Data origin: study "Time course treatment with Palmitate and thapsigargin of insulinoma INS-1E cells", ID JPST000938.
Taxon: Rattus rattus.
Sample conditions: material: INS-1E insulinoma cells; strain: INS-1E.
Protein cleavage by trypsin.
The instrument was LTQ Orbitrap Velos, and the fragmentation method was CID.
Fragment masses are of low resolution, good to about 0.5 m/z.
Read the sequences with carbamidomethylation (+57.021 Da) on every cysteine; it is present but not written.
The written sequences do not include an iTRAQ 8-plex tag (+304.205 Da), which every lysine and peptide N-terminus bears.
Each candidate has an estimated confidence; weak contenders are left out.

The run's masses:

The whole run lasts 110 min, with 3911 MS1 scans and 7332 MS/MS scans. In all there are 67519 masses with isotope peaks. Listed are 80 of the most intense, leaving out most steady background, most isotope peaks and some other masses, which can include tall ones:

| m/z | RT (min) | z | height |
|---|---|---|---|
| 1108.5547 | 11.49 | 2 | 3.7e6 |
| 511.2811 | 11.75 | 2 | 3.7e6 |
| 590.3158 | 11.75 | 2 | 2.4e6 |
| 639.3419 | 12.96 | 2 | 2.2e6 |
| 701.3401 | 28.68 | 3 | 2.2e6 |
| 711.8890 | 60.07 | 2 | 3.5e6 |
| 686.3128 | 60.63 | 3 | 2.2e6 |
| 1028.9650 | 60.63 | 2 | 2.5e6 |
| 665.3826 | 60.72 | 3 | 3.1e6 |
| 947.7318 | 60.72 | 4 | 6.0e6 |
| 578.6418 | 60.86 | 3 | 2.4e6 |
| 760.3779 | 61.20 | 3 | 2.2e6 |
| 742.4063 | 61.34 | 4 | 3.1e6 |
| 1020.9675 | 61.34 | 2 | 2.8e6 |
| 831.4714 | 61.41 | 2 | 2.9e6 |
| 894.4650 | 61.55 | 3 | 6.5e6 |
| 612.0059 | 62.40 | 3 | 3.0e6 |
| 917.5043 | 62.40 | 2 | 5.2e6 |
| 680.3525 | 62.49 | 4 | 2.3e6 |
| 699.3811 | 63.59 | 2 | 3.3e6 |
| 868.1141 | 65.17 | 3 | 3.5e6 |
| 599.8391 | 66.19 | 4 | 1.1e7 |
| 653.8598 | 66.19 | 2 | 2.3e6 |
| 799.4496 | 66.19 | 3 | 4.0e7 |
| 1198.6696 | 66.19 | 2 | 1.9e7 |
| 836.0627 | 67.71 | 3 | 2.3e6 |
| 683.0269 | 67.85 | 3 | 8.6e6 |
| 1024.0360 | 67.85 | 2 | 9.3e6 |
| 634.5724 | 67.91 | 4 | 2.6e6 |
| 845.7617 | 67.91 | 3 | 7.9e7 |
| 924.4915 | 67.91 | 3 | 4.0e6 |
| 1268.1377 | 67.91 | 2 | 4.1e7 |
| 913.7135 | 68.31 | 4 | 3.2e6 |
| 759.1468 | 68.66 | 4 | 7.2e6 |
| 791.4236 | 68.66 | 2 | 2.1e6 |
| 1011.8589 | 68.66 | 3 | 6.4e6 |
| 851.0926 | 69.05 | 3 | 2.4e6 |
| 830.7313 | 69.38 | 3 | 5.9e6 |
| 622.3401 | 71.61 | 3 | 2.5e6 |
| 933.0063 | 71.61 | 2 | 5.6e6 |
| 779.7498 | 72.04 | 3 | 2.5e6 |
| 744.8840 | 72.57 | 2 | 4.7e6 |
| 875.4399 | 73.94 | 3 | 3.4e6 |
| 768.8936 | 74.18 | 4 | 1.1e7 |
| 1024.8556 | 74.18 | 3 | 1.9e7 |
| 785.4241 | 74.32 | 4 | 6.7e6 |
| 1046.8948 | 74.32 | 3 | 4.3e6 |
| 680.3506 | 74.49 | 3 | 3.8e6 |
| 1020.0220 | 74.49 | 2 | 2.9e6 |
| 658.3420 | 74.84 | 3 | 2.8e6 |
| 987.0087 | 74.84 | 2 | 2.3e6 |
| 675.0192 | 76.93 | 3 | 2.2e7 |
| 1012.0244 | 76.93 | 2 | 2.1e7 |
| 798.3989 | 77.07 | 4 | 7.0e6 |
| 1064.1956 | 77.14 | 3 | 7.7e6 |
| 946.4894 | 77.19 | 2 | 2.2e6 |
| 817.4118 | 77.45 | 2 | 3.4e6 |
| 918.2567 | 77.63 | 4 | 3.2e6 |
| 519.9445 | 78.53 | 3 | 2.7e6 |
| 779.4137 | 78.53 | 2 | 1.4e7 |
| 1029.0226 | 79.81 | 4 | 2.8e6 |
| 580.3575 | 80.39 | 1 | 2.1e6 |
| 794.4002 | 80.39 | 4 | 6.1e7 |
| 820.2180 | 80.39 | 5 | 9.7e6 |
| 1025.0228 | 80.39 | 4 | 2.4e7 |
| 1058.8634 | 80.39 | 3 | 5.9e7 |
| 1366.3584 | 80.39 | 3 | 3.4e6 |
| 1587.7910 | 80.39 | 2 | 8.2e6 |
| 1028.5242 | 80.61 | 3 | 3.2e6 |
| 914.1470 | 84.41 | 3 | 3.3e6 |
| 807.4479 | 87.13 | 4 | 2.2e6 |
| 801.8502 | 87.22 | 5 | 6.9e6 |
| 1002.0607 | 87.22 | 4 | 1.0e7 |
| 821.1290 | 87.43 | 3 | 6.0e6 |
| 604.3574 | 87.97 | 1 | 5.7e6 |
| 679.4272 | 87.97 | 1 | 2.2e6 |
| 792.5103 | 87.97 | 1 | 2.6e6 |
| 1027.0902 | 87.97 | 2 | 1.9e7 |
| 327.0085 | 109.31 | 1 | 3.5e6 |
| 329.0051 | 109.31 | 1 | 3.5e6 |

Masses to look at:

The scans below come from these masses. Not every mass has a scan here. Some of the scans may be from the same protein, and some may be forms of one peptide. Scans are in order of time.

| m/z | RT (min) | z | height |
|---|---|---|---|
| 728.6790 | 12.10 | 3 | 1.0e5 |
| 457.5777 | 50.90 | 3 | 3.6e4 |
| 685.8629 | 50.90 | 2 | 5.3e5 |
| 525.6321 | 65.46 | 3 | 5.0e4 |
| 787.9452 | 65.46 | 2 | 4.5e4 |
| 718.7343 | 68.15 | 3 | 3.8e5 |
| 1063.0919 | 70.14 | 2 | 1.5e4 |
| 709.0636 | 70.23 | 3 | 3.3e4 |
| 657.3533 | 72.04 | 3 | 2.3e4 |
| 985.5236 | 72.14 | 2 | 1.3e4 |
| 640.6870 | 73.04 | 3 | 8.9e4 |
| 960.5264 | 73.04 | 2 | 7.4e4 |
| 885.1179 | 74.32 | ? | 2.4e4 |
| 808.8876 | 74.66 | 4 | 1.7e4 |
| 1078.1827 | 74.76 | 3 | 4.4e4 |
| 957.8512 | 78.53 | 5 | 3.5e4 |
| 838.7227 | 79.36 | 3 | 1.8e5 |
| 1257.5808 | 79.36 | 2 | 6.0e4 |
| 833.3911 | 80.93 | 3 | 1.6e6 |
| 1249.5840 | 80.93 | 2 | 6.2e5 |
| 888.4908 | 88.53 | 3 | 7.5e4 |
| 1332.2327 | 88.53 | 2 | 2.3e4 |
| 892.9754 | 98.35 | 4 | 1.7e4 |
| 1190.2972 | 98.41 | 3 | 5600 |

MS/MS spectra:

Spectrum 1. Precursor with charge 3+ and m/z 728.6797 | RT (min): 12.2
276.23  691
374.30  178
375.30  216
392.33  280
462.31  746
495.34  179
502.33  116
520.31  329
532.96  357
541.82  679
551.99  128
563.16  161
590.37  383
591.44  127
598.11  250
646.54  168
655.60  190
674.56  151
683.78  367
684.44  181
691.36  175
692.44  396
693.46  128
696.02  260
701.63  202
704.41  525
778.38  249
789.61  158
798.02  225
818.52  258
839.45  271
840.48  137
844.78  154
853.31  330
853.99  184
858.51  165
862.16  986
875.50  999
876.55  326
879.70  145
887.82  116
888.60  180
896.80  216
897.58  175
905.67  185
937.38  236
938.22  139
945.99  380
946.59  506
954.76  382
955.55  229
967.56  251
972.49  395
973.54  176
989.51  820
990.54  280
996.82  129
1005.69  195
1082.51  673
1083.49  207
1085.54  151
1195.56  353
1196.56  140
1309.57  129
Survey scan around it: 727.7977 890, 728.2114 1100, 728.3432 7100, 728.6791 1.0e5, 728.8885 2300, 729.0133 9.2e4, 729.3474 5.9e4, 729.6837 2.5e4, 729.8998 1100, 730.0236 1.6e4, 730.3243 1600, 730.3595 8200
Fragment ions:
276.23  y2
375.30  y3
462.31  y4
590.37  y5
704.41  y6
818.52  y7
875.50  y8
989.51  y9
495.34  y9^2
551.99  y10^2
392.33  b1
520.31  b2
692.44  b4
839.45  b5
967.56  b6
1082.51  b7
1195.56  b8
1309.57  b9
655.60  b9^2
683.78  b10^2
798.02  b12^2
862.16  b13^2
905.67  b14^2
954.76  b15^2
1005.69  b16^2
1085.54  y10-NH3
502.33  b2-H2O
646.54  b9-H2O^2
945.99  b15-H2O^2
591.44  y5+i
693.46  b4+i
840.48  b5+i
876.55  y8+i
990.54  y9+i
1083.49  b7+i
1196.56  b8+i
Plausible peptides:
  SQGDM(+15.99)QDLNGNNQSVTR 99%

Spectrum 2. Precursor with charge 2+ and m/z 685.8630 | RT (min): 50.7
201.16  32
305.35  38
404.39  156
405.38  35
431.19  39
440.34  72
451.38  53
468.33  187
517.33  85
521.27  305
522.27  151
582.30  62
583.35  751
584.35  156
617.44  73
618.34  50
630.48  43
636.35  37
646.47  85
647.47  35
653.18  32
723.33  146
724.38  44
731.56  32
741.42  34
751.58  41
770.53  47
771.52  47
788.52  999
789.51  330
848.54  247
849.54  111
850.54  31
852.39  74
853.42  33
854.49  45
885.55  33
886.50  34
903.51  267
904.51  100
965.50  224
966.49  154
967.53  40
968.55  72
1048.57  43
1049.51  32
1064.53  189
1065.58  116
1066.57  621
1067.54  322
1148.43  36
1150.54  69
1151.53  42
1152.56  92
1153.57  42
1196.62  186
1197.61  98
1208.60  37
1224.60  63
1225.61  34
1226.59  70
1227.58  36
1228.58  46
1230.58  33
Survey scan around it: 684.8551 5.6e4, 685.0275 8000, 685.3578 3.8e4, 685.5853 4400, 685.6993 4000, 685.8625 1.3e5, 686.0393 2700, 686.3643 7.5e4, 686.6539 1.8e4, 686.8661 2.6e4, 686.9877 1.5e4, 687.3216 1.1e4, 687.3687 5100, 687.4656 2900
Fragment ions:
517.33  y4
630.48  y5
731.56  y6
788.52  y7
903.51  y8
468.33  b1
583.35  b2
741.42  b4
854.49  b5
968.55  b6
1196.62  b8
770.53  y7-H2O
771.52  y7-NH3
885.55  y8-H2O
886.50  y8-NH3
723.33  b4-H2O
1064.53  b7-NH3
440.34  a1
584.35  b2+i
789.51  y7+i
904.51  y8+i
1065.58  b7-NH3+i
1197.61  b8+i
Plausible peptides:
  YN(+0.98)GTLNLDR 99%

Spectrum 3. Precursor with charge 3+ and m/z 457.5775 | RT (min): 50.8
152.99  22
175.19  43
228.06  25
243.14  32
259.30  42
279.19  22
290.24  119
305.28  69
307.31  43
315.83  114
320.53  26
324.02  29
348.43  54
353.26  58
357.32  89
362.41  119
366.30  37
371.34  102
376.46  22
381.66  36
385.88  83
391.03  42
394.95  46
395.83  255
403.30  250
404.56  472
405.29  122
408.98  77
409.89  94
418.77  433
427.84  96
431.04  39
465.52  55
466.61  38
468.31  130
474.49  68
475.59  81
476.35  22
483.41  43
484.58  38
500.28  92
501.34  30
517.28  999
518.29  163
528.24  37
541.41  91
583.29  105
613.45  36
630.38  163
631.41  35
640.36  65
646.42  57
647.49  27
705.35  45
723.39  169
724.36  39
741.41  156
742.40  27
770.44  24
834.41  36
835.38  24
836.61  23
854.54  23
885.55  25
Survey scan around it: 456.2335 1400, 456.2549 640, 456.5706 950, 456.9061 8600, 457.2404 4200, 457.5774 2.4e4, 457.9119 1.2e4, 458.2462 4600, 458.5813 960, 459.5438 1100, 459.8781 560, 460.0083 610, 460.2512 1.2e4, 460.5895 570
The same neutral mass as scan 2, in a different charge state and at about the same time. The peaks in common include scan 2's b1, b2, b4, b5, y4 and y5.
Fragment ions:
175.19  y1
290.24  y2
403.30  y3
517.28  y4
259.30  y4^2
630.38  y5
315.83  y5^2
366.30  y6^2
394.95  y7^2
468.31  b1
583.29  b2
640.36  b3
741.41  b4
371.34  b4^2
854.54  b5
427.84  b5^2
541.41  b7^2
500.28  y4-NH3
357.32  y6-H2O^2
770.44  y7-H2O
385.88  y7-H2O^2
723.39  b4-H2O
362.41  b4-H2O^2
418.77  b5-H2O^2
501.34  y4-NH3+i
518.29  y4+i
631.41  y5+i
742.40  b4+i
Plausible peptides:
  YN(+0.98)GTLNLDR 99%

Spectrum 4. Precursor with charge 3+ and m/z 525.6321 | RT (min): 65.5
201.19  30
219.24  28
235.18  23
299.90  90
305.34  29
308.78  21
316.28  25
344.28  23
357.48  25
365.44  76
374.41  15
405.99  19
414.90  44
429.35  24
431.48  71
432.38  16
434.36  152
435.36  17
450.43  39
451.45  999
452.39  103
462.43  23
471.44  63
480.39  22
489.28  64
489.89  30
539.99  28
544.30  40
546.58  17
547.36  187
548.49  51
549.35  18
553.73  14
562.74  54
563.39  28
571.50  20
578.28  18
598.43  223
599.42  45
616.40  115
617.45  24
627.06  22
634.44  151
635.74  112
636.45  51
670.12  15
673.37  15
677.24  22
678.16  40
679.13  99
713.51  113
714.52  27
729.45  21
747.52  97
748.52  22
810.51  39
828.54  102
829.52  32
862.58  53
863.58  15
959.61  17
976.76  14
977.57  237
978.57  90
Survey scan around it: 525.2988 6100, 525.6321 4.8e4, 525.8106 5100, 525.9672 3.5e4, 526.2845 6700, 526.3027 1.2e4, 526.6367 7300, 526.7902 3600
Fragment ions:
451.45  y1
598.43  y2
299.90  y2^2
713.51  y3
828.54  y4
414.90  y4^2
471.44  y5^2
571.50  y7^2
434.36  b1
547.36  b2
634.44  b3
747.52  b4
862.58  b5
977.57  b6
810.51  y4-H2O
616.40  b3-H2O
435.36  b1+i
452.39  y1+i
548.49  b2+i
599.42  y2+i
617.45  b3-H2O+i
714.52  y3+i
748.52  b4+i
829.52  y4+i
863.58  b5+i
978.57  b6+i
Plausible peptides:
  ELSLDDFK 99%

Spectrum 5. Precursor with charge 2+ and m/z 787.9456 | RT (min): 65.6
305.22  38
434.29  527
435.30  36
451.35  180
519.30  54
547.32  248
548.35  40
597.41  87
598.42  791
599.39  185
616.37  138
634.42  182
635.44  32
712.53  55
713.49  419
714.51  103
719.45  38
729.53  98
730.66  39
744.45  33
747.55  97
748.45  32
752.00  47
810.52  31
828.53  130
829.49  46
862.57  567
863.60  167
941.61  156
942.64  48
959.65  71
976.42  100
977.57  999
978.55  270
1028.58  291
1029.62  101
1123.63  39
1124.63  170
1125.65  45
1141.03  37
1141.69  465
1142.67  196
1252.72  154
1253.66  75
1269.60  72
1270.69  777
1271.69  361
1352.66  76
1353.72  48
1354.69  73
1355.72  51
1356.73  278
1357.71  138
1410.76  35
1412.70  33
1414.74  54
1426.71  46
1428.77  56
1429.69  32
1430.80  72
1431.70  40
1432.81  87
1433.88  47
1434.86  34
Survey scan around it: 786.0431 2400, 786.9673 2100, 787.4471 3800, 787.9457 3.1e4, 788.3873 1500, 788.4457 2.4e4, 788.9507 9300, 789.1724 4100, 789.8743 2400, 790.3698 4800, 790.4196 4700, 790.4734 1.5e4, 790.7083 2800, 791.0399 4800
Same neutral mass as scan 4, at another charge and at about the same time. Shared peaks include scan 4's b3, b4, b5, b6, y1, y2, y3 and y4.
Fragment ions:
451.35  y1
598.42  y2
713.49  y3
828.53  y4
941.61  y5
1028.58  y6
1141.69  y7
434.29  b1
547.32  b2
634.42  b3
747.55  b4
862.57  b5
977.57  b6
1124.63  b7
810.52  y4-H2O
1123.63  y7-H2O
616.37  b3-H2O
729.53  b4-H2O
959.65  b6-H2O
519.30  a2
719.45  a4
435.30  b1+i
548.35  b2+i
599.39  y2+i
635.44  b3+i
714.51  y3+i
730.66  b4-H2O+i
748.45  b4+i
829.49  y4+i
863.60  b5+i
942.64  y5+i
978.55  b6+i
1029.62  y6+i
1125.65  b7+i
1142.67  y7+i
Plausible peptides:
  ELSLDDFK 99%

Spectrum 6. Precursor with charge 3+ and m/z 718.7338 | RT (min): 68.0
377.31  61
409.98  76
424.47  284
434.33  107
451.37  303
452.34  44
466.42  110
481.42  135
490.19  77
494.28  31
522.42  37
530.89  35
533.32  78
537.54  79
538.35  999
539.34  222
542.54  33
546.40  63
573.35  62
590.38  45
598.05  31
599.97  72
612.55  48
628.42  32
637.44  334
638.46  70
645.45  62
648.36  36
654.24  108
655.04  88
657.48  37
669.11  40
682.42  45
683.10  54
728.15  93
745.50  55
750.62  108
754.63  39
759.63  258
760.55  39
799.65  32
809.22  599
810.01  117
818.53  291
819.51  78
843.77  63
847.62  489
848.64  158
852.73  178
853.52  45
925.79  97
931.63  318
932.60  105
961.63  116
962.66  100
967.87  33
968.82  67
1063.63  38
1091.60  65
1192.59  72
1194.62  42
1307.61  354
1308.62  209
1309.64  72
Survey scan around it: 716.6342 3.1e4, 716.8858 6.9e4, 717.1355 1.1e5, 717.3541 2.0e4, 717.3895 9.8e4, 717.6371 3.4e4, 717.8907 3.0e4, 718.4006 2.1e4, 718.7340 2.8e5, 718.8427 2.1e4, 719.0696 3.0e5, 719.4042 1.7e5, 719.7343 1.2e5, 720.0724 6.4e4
Fragment ions:
451.37  y1
538.35  y2
637.44  y3
750.62  y4
847.62  y5
424.47  y5^2
962.66  y6
1063.63  y7
612.55  y8^2
669.11  y9^2
434.33  b1
533.32  b2
590.38  b3
818.53  b5
931.63  b6
466.42  b6^2
1091.60  b7
546.40  b7^2
1192.59  b8
1307.61  b9
654.24  b9^2
759.63  b11^2
809.22  b12^2
645.45  b9-H2O^2
852.73  b13^2 or y13-NH3^2
452.34  y1+i
539.34  y2+i
638.46  y3+i
819.51  b5+i
848.64  y5+i
932.60  b6+i
1308.62  b9+i
Plausible peptides:
  EVGEVLCTDPLVSK 99%

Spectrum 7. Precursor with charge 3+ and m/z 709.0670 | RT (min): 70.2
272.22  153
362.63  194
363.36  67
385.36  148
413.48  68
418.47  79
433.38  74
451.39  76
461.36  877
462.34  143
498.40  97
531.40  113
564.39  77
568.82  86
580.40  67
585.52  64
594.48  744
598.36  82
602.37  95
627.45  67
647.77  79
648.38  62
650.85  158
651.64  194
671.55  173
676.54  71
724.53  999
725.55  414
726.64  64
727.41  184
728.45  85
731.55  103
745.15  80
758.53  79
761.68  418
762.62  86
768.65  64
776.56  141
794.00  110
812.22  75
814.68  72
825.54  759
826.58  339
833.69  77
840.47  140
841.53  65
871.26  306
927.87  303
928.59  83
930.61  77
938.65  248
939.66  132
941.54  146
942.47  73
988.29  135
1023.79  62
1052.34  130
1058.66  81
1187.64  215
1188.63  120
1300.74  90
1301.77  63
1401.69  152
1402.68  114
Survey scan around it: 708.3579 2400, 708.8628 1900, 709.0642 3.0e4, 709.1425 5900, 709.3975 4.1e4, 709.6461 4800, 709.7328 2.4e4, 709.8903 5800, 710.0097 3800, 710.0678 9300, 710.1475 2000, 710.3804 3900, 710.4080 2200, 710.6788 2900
Fragment ions:
272.22  y2
385.36  y3
498.40  y4
627.45  y5
724.53  y6
825.54  y7
413.48  y7^2
938.65  y8
598.36  y10^2
461.36  b2
671.55  b4
758.53  b5
930.61  b7
1058.66  b8
1187.64  b9
594.48  b9^2
1300.74  b10
650.85  b10^2
1401.69  b11
814.68  b13^2
871.26  b14^2
927.87  b15^2
585.52  b9-H2O^2
433.38  a2
462.34  b2+i
725.55  y6+i
826.58  y7+i
939.66  y8+i
1188.63  b9+i
1301.77  b10+i
1402.68  b11+i
Plausible peptides:
  GVPLSGDQEITPELLPR 99%

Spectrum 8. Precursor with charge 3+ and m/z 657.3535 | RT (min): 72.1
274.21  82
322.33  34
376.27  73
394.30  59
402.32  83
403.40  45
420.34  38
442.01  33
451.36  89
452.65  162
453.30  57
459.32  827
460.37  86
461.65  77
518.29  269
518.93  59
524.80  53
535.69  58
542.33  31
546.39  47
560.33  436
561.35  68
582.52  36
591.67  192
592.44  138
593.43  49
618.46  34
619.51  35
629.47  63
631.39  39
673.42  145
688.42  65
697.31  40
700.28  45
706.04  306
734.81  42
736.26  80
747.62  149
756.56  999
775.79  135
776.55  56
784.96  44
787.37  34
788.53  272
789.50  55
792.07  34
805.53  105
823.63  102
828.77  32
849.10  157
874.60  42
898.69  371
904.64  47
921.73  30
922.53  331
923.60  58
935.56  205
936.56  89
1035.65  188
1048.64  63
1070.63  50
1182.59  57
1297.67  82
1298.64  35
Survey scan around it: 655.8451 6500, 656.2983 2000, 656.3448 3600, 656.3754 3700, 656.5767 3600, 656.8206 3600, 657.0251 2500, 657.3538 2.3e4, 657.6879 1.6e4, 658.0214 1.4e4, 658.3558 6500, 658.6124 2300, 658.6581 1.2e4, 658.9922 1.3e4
Fragment ions:
274.21  y2
402.32  y3
459.32  y4
560.33  y5
673.42  y6
788.53  y7
935.56  y8
1048.64  y9
524.80  y9^2
420.34  b1
922.53  b6
1035.65  b7
518.29  b7^2
1182.59  b8
591.67  b8^2
1297.67  b9
706.04  b10^2
756.56  b11^2
784.96  b12^2
849.10  b13^2
898.69  b14^2
542.33  y5-H2O
631.39  b3-H2O
805.53  b5-H2O
747.62  b11-H2O^2
775.79  y14^2 or b12-H2O^2
460.37  y4+i
561.35  y5+i
789.50  y7+i
923.60  b6+i
936.56  y8+i
1298.64  b9+i
Plausible peptides:
  DTQSSVLFDITGQVR 99%

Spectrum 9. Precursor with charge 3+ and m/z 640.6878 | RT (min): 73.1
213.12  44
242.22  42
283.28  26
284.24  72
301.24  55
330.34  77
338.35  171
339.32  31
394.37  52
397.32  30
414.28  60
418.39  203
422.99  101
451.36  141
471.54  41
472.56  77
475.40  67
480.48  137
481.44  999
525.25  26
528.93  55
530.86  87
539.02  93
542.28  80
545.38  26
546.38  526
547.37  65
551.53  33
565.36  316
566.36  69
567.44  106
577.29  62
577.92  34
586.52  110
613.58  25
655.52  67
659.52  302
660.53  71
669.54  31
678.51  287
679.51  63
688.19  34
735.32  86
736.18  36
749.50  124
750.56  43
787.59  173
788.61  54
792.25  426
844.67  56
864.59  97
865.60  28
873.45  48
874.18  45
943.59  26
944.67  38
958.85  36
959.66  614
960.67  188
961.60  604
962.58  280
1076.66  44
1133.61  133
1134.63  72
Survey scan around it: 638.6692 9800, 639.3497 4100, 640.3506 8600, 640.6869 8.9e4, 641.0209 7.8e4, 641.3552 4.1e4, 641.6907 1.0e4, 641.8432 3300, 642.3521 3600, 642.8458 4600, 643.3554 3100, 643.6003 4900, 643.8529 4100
Fragment ions:
338.35  y2
451.36  y3
565.36  y4
283.28  y4^2
678.51  y5
749.50  y6
864.59  y7
961.60  y8
481.44  y8^2
1076.66  y9
539.02  y9^2
1133.61  y10
567.44  y10^2
418.39  b1
475.40  b2
546.38  b3
659.52  b4
787.59  b5
844.67  b6
422.99  b6^2
959.66  b7
480.48  b7^2
528.93  b8^2
586.52  b9^2
735.32  b12^2
792.25  b13^2
943.59  y8-H2O
566.36  y4+i
679.51  y5+i
750.56  y6+i
788.61  b5+i
865.60  y7+i
960.67  b7+i
962.58  y8+i
1134.63  y10+i
Plausible peptides:
  LGALQGDPDALNLYR 99%

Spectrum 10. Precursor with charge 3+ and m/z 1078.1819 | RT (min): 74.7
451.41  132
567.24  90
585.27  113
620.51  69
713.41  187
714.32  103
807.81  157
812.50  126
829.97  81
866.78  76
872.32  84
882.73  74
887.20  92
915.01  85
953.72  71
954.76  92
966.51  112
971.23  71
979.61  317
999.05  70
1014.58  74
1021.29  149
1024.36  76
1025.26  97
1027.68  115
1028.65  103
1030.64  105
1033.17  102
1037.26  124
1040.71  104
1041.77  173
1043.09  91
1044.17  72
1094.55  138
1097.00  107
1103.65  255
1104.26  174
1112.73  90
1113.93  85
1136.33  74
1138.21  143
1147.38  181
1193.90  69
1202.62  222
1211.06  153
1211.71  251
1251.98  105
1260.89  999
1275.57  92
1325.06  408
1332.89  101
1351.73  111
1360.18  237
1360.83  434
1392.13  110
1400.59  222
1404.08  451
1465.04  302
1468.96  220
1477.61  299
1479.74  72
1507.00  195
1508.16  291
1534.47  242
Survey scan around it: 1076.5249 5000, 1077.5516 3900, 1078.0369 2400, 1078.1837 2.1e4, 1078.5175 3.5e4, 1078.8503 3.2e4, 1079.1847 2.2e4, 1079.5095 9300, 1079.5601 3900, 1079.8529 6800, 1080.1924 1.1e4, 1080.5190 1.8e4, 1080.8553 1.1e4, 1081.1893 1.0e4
Fragment ions:
585.27  y5
713.41  y6
812.50  y7
1027.68  y9
1275.57  y11
1400.59  y21^2
866.78  b2
829.97  b8^2
915.01  b10^2
979.61  b11^2
1103.65  b13^2
1147.38  b14^2
1211.06  b15^2
1260.89  b16^2
1325.06  b17^2
1360.18  b18^2
1404.08  b19^2
1477.61  b20^2
1534.47  b21^2
567.24  y5-H2O
1094.55  b13-H2O^2
1138.21  b14-H2O^2
714.32  y6+i
Plausible peptides:
  EKPYECNELGETFSQVQASFNM(+15.99) 99%

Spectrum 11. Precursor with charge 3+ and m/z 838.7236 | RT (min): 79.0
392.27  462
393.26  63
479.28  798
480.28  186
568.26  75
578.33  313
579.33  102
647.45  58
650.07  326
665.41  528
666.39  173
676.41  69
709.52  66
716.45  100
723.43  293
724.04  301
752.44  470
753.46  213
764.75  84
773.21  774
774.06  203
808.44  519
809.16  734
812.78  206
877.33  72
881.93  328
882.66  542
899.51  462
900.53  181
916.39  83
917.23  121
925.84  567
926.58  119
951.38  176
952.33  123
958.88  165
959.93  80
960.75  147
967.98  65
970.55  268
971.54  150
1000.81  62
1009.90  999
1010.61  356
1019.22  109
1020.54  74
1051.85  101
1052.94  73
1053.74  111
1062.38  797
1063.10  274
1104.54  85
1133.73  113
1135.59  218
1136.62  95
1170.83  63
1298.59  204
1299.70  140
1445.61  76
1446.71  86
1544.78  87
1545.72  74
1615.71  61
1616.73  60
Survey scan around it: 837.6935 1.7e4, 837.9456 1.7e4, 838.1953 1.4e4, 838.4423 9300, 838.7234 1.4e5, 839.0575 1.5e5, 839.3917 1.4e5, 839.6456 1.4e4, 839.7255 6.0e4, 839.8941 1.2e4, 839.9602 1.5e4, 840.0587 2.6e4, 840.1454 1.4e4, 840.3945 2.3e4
Fragment ions: no ion series assigned
Plausible peptides: unknown

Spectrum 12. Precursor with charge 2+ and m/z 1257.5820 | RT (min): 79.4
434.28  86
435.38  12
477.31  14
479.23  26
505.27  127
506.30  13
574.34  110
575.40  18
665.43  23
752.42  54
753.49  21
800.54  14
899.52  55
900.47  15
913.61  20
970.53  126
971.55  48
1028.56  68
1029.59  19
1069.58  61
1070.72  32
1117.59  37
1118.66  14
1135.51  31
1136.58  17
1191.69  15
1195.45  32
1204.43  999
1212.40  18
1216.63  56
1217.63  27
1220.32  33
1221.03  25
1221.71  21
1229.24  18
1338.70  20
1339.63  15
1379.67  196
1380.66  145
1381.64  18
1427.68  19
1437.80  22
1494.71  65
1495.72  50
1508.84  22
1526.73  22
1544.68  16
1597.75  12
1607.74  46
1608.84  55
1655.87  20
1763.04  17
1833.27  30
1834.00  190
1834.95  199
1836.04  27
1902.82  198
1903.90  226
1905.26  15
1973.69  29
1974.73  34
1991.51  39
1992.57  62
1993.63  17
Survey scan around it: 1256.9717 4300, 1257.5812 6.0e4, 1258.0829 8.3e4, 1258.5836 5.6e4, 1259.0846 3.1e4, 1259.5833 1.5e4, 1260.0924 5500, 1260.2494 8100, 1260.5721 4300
Fragment ions:
479.23  y4
752.42  y7
899.52  y8
970.53  y9
1069.58  y10
1216.63  y11
1379.67  y12
1494.71  y13
1607.74  y14
434.28  b1
505.27  b2
1135.51  b7
1117.59  b7-H2O
1427.68  b9-H2O
1526.73  b10-H2O
1597.75  b11-H2O
477.31  a2
435.38  b1+i
506.30  b2+i
753.49  y7+i
900.47  y8+i
971.55  y9+i
1070.72  y10+i
1118.66  b7-H2O+i
1136.58  b7+i
1217.63  y11+i
1380.66  y12+i
1495.72  y13+i
1608.84  y14+i
Plausible peptides:
  EACP(+15.99)ELDYFVAFSSVSCGR 70%

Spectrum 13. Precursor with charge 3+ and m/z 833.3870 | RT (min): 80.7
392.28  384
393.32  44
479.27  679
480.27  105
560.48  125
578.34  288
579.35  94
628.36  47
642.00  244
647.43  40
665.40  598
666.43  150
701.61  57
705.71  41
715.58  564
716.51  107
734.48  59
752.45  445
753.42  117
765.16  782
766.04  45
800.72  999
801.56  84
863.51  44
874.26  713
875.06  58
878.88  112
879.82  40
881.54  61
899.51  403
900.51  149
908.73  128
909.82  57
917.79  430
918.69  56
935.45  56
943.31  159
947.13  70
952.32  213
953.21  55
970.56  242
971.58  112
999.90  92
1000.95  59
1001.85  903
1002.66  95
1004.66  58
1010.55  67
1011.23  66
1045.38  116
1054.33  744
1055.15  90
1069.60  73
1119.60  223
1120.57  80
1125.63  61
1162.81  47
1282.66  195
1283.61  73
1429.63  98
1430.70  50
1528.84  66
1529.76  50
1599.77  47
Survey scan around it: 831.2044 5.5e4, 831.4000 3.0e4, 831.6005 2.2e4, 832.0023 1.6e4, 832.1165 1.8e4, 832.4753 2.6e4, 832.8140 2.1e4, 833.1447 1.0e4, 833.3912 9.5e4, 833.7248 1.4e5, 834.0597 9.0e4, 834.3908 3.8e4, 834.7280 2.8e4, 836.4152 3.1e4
Fragment ions:
392.28  y3
479.27  y4
578.34  y5
752.45  y7
899.51  y8
970.56  y9
1069.60  y10
1004.66  b6
1119.60  b7
1282.66  b8
642.00  b8^2
1429.63  b9
715.58  b9^2
1528.84  b10
765.16  b10^2
1599.77  b11
800.72  b11^2
874.26  b12^2
1010.55  b15^2
1054.33  b16^2
1162.81  b18^2
881.54  y8-H2O
952.32  b14-H2O^2
1001.85  b15-H2O^2
1045.38  b16-H2O^2
863.51  a5
560.48  b7^2 or y5-H2O
665.40  y6 or b3
908.73  b13-H2O^2 or y16-H2O^2
917.79  y16^2 or b13^2
393.32  y3+i
480.27  y4+i
579.35  y5+i
753.42  y7+i
900.51  y8+i
971.58  y9+i
1120.57  b7+i
1283.61  b8+i
1430.70  b9+i
1529.76  b10+i
Plausible peptides:
  EACPELDYFVAFSSVSCGR 90%

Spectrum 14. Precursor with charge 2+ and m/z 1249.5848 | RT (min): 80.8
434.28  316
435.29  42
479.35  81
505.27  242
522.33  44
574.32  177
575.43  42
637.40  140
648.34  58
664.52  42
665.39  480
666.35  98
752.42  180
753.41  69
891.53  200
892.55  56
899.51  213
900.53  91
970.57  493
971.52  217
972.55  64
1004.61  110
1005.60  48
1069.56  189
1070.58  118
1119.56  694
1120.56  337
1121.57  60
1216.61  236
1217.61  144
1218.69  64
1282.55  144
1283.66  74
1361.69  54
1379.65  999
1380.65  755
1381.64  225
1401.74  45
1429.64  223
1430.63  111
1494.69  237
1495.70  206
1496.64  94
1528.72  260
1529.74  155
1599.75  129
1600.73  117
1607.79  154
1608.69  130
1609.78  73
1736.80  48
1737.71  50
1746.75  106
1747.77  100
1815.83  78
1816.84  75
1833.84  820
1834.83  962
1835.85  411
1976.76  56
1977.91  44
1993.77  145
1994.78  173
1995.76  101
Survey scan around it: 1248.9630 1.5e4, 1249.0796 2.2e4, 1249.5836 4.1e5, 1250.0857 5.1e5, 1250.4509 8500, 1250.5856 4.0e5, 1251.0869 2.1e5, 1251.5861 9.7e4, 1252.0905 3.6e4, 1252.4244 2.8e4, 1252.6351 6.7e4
Same neutral mass as scan 13, at another charge and at about the same time. Recurring here: scan 13's b9, b10, b11, y4, y7, y8, y9 and y10.
Fragment ions:
479.35  y4
752.42  y7
899.51  y8
970.57  y9
1069.56  y10
1216.61  y11
1379.65  y12
1494.69  y13
1607.79  y14
1736.80  y15
1833.84  y16
1993.77  y17
434.28  b1
505.27  b2
891.53  b5
1004.61  b6
1119.56  b7
1282.55  b8
1429.64  b9
1528.72  b10
1599.75  b11
1746.75  b12
1361.69  y12-H2O
1976.76  y17-NH3
637.40  a3
1401.74  a9
665.39  b3 or y6
435.29  b1+i
753.41  y7+i
892.55  b5+i
900.53  y8+i
971.52  y9+i
1005.60  b6+i
1070.58  y10+i
1120.56  b7+i
1217.61  y11+i
1283.66  b8+i
1380.65  y12+i
1430.63  b9+i
1495.70  y13+i
1529.74  b10+i
1600.73  b11+i
1608.69  y14+i
1737.71  y15+i
1747.77  b12+i
1834.83  y16+i
1977.91  y17-NH3+i
1994.78  y17+i
Plausible peptides:
  EACPELDYFVAFSSVSCGR 99%

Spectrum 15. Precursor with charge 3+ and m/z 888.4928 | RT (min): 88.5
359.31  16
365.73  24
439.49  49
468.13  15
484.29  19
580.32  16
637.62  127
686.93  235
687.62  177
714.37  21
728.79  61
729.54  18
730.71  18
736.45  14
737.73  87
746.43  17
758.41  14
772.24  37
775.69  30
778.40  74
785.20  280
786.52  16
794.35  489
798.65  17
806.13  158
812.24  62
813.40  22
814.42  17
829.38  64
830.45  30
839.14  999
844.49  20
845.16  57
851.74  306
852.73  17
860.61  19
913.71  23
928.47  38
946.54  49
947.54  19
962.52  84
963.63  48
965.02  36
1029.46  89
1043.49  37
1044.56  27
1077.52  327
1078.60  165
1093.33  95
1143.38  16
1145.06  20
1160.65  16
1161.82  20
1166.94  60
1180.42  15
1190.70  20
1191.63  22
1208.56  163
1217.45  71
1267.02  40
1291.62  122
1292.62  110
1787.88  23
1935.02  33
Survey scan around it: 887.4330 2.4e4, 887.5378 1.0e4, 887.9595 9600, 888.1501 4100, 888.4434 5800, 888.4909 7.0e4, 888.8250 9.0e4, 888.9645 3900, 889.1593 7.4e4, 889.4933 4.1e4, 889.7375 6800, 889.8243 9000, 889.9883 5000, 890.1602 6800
Fragment ions:
962.52  y8
1077.52  y9
1291.62  y11
1145.06  y20^2
365.73  b4^2
439.49  b5^2
1160.65  b8
637.62  b9^2
686.93  b10^2
737.73  b11^2
794.35  b12^2
851.74  b13^2
965.02  b15^2
1029.46  b16^2
1093.33  b17^2
1166.94  b18^2
1217.45  b19^2
1267.02  b20^2
785.20  b12-H2O^2
1208.56  b19-H2O^2 or b19-NH3^2
963.63  y8+i
1078.60  y9+i
1292.62  y11+i
Plausible peptides:
  ARVVFGPELVTLDPEEQFTVL 99%

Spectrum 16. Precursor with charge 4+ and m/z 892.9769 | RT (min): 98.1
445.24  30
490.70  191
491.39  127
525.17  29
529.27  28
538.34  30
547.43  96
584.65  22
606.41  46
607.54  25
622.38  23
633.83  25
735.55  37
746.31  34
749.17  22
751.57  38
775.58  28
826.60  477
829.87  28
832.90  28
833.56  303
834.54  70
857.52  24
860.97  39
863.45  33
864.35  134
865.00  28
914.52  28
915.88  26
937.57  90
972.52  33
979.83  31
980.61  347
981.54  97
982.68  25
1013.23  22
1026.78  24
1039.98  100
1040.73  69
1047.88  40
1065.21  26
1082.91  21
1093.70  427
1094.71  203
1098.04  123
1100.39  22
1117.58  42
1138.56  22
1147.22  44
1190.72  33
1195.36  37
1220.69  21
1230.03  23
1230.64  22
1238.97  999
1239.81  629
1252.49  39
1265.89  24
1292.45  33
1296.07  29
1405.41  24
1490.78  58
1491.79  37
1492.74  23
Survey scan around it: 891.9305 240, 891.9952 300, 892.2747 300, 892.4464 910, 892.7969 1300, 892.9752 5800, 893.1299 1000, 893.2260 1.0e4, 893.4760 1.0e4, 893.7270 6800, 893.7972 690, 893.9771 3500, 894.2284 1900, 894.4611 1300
Fragment ions:
826.60  y14^2
1039.98  y18^2
1238.97  y22^2
491.39  b2
606.41  b3
833.56  b5
980.61  b6
490.70  b6^2
1093.70  b7
547.43  b7^2
1190.72  b8
1292.45  b21^2
1405.41  b23^2
607.54  b3+i
834.54  b5+i
981.54  b6+i
1094.71  b7+i
Plausible peptides:
  SVDLNFLPSVDPETVLQTGHELLSELQQR 90%

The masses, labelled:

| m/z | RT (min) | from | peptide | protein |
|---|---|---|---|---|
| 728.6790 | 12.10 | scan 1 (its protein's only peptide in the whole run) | SQGDM(+15.99)QDLNGNNQSVTR | Stat3 (rests on one peptide) |
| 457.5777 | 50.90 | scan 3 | YN(+0.98)GTLNLDR | Fasn |
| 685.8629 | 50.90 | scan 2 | YN(+0.98)GTLNLDR | Fasn |
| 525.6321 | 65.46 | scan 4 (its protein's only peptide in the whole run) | ELSLDDFK | Prdx3 (rests on one peptide) |
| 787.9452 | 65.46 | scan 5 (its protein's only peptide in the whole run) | ELSLDDFK | Prdx3 (rests on one peptide) |
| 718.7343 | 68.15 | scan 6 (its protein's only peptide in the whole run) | EVGEVLCTDPLVSK | Aldh5a1 (rests on one peptide) |
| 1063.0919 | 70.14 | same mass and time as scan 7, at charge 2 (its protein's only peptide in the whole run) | GVPLSGDQEITPELLPR | Sphk2 (rests on one peptide) |
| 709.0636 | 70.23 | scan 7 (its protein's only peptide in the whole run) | GVPLSGDQEITPELLPR | Sphk2 (rests on one peptide) |
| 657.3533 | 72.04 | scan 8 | DTQSSVLFDITGQVR | Mvp |
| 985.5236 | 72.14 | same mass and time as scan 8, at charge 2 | DTQSSVLFDITGQVR | Mvp |
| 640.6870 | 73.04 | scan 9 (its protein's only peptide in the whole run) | LGALQGDPDALNLYR | Vps18 (rests on one peptide) |
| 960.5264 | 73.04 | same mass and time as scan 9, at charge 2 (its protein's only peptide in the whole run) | LGALQGDPDALNLYR | Vps18 (rests on one peptide) |
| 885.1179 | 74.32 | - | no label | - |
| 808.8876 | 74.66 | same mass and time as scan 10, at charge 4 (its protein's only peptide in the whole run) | EKPYECNELGETFSQVQASFNM(+15.99) | Zfp655 (rests on one peptide) |
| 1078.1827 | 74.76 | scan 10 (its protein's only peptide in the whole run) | EKPYECNELGETFSQVQASFNM(+15.99) | Zfp655 (rests on one peptide) |
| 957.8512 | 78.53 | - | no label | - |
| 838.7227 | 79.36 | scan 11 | no label | - |
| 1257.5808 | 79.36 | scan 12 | EACP(+15.99)ELDYFVAFSSVSCGR (uncertain) | Fasn, if the peptide is right |
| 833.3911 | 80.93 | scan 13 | EACPELDYFVAFSSVSCGR | Fasn |
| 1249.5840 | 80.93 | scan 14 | EACPELDYFVAFSSVSCGR | Fasn |
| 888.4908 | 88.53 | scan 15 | ARVVFGPELVTLDPEEQFTVL | Mvp |
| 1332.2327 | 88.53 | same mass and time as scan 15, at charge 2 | ARVVFGPELVTLDPEEQFTVL | Mvp |
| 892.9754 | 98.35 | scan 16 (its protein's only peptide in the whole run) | SVDLNFLPSVDPETVLQTGHELLSELQQR | Sestd1 (rests on one peptide) |
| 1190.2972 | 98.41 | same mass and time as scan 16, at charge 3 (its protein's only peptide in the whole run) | SVDLNFLPSVDPETVLQTGHELLSELQQR | Sestd1 (rests on one peptide) |

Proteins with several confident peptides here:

- Scans 2, 3, 13 and 14: 2 peptides of Fatty acid synthase (Fasn, P12785, Rattus norvegicus). These scans cover residues 1990-1998 and 2002-2020 of its 2505 residues. Scan 12 may belong here too.
- Scans 8 and 15: 2 peptides of Major vault protein (Mvp, Q62667, Rattus norvegicus). These scans cover residues 68-82 and 478-498 of its 861 residues.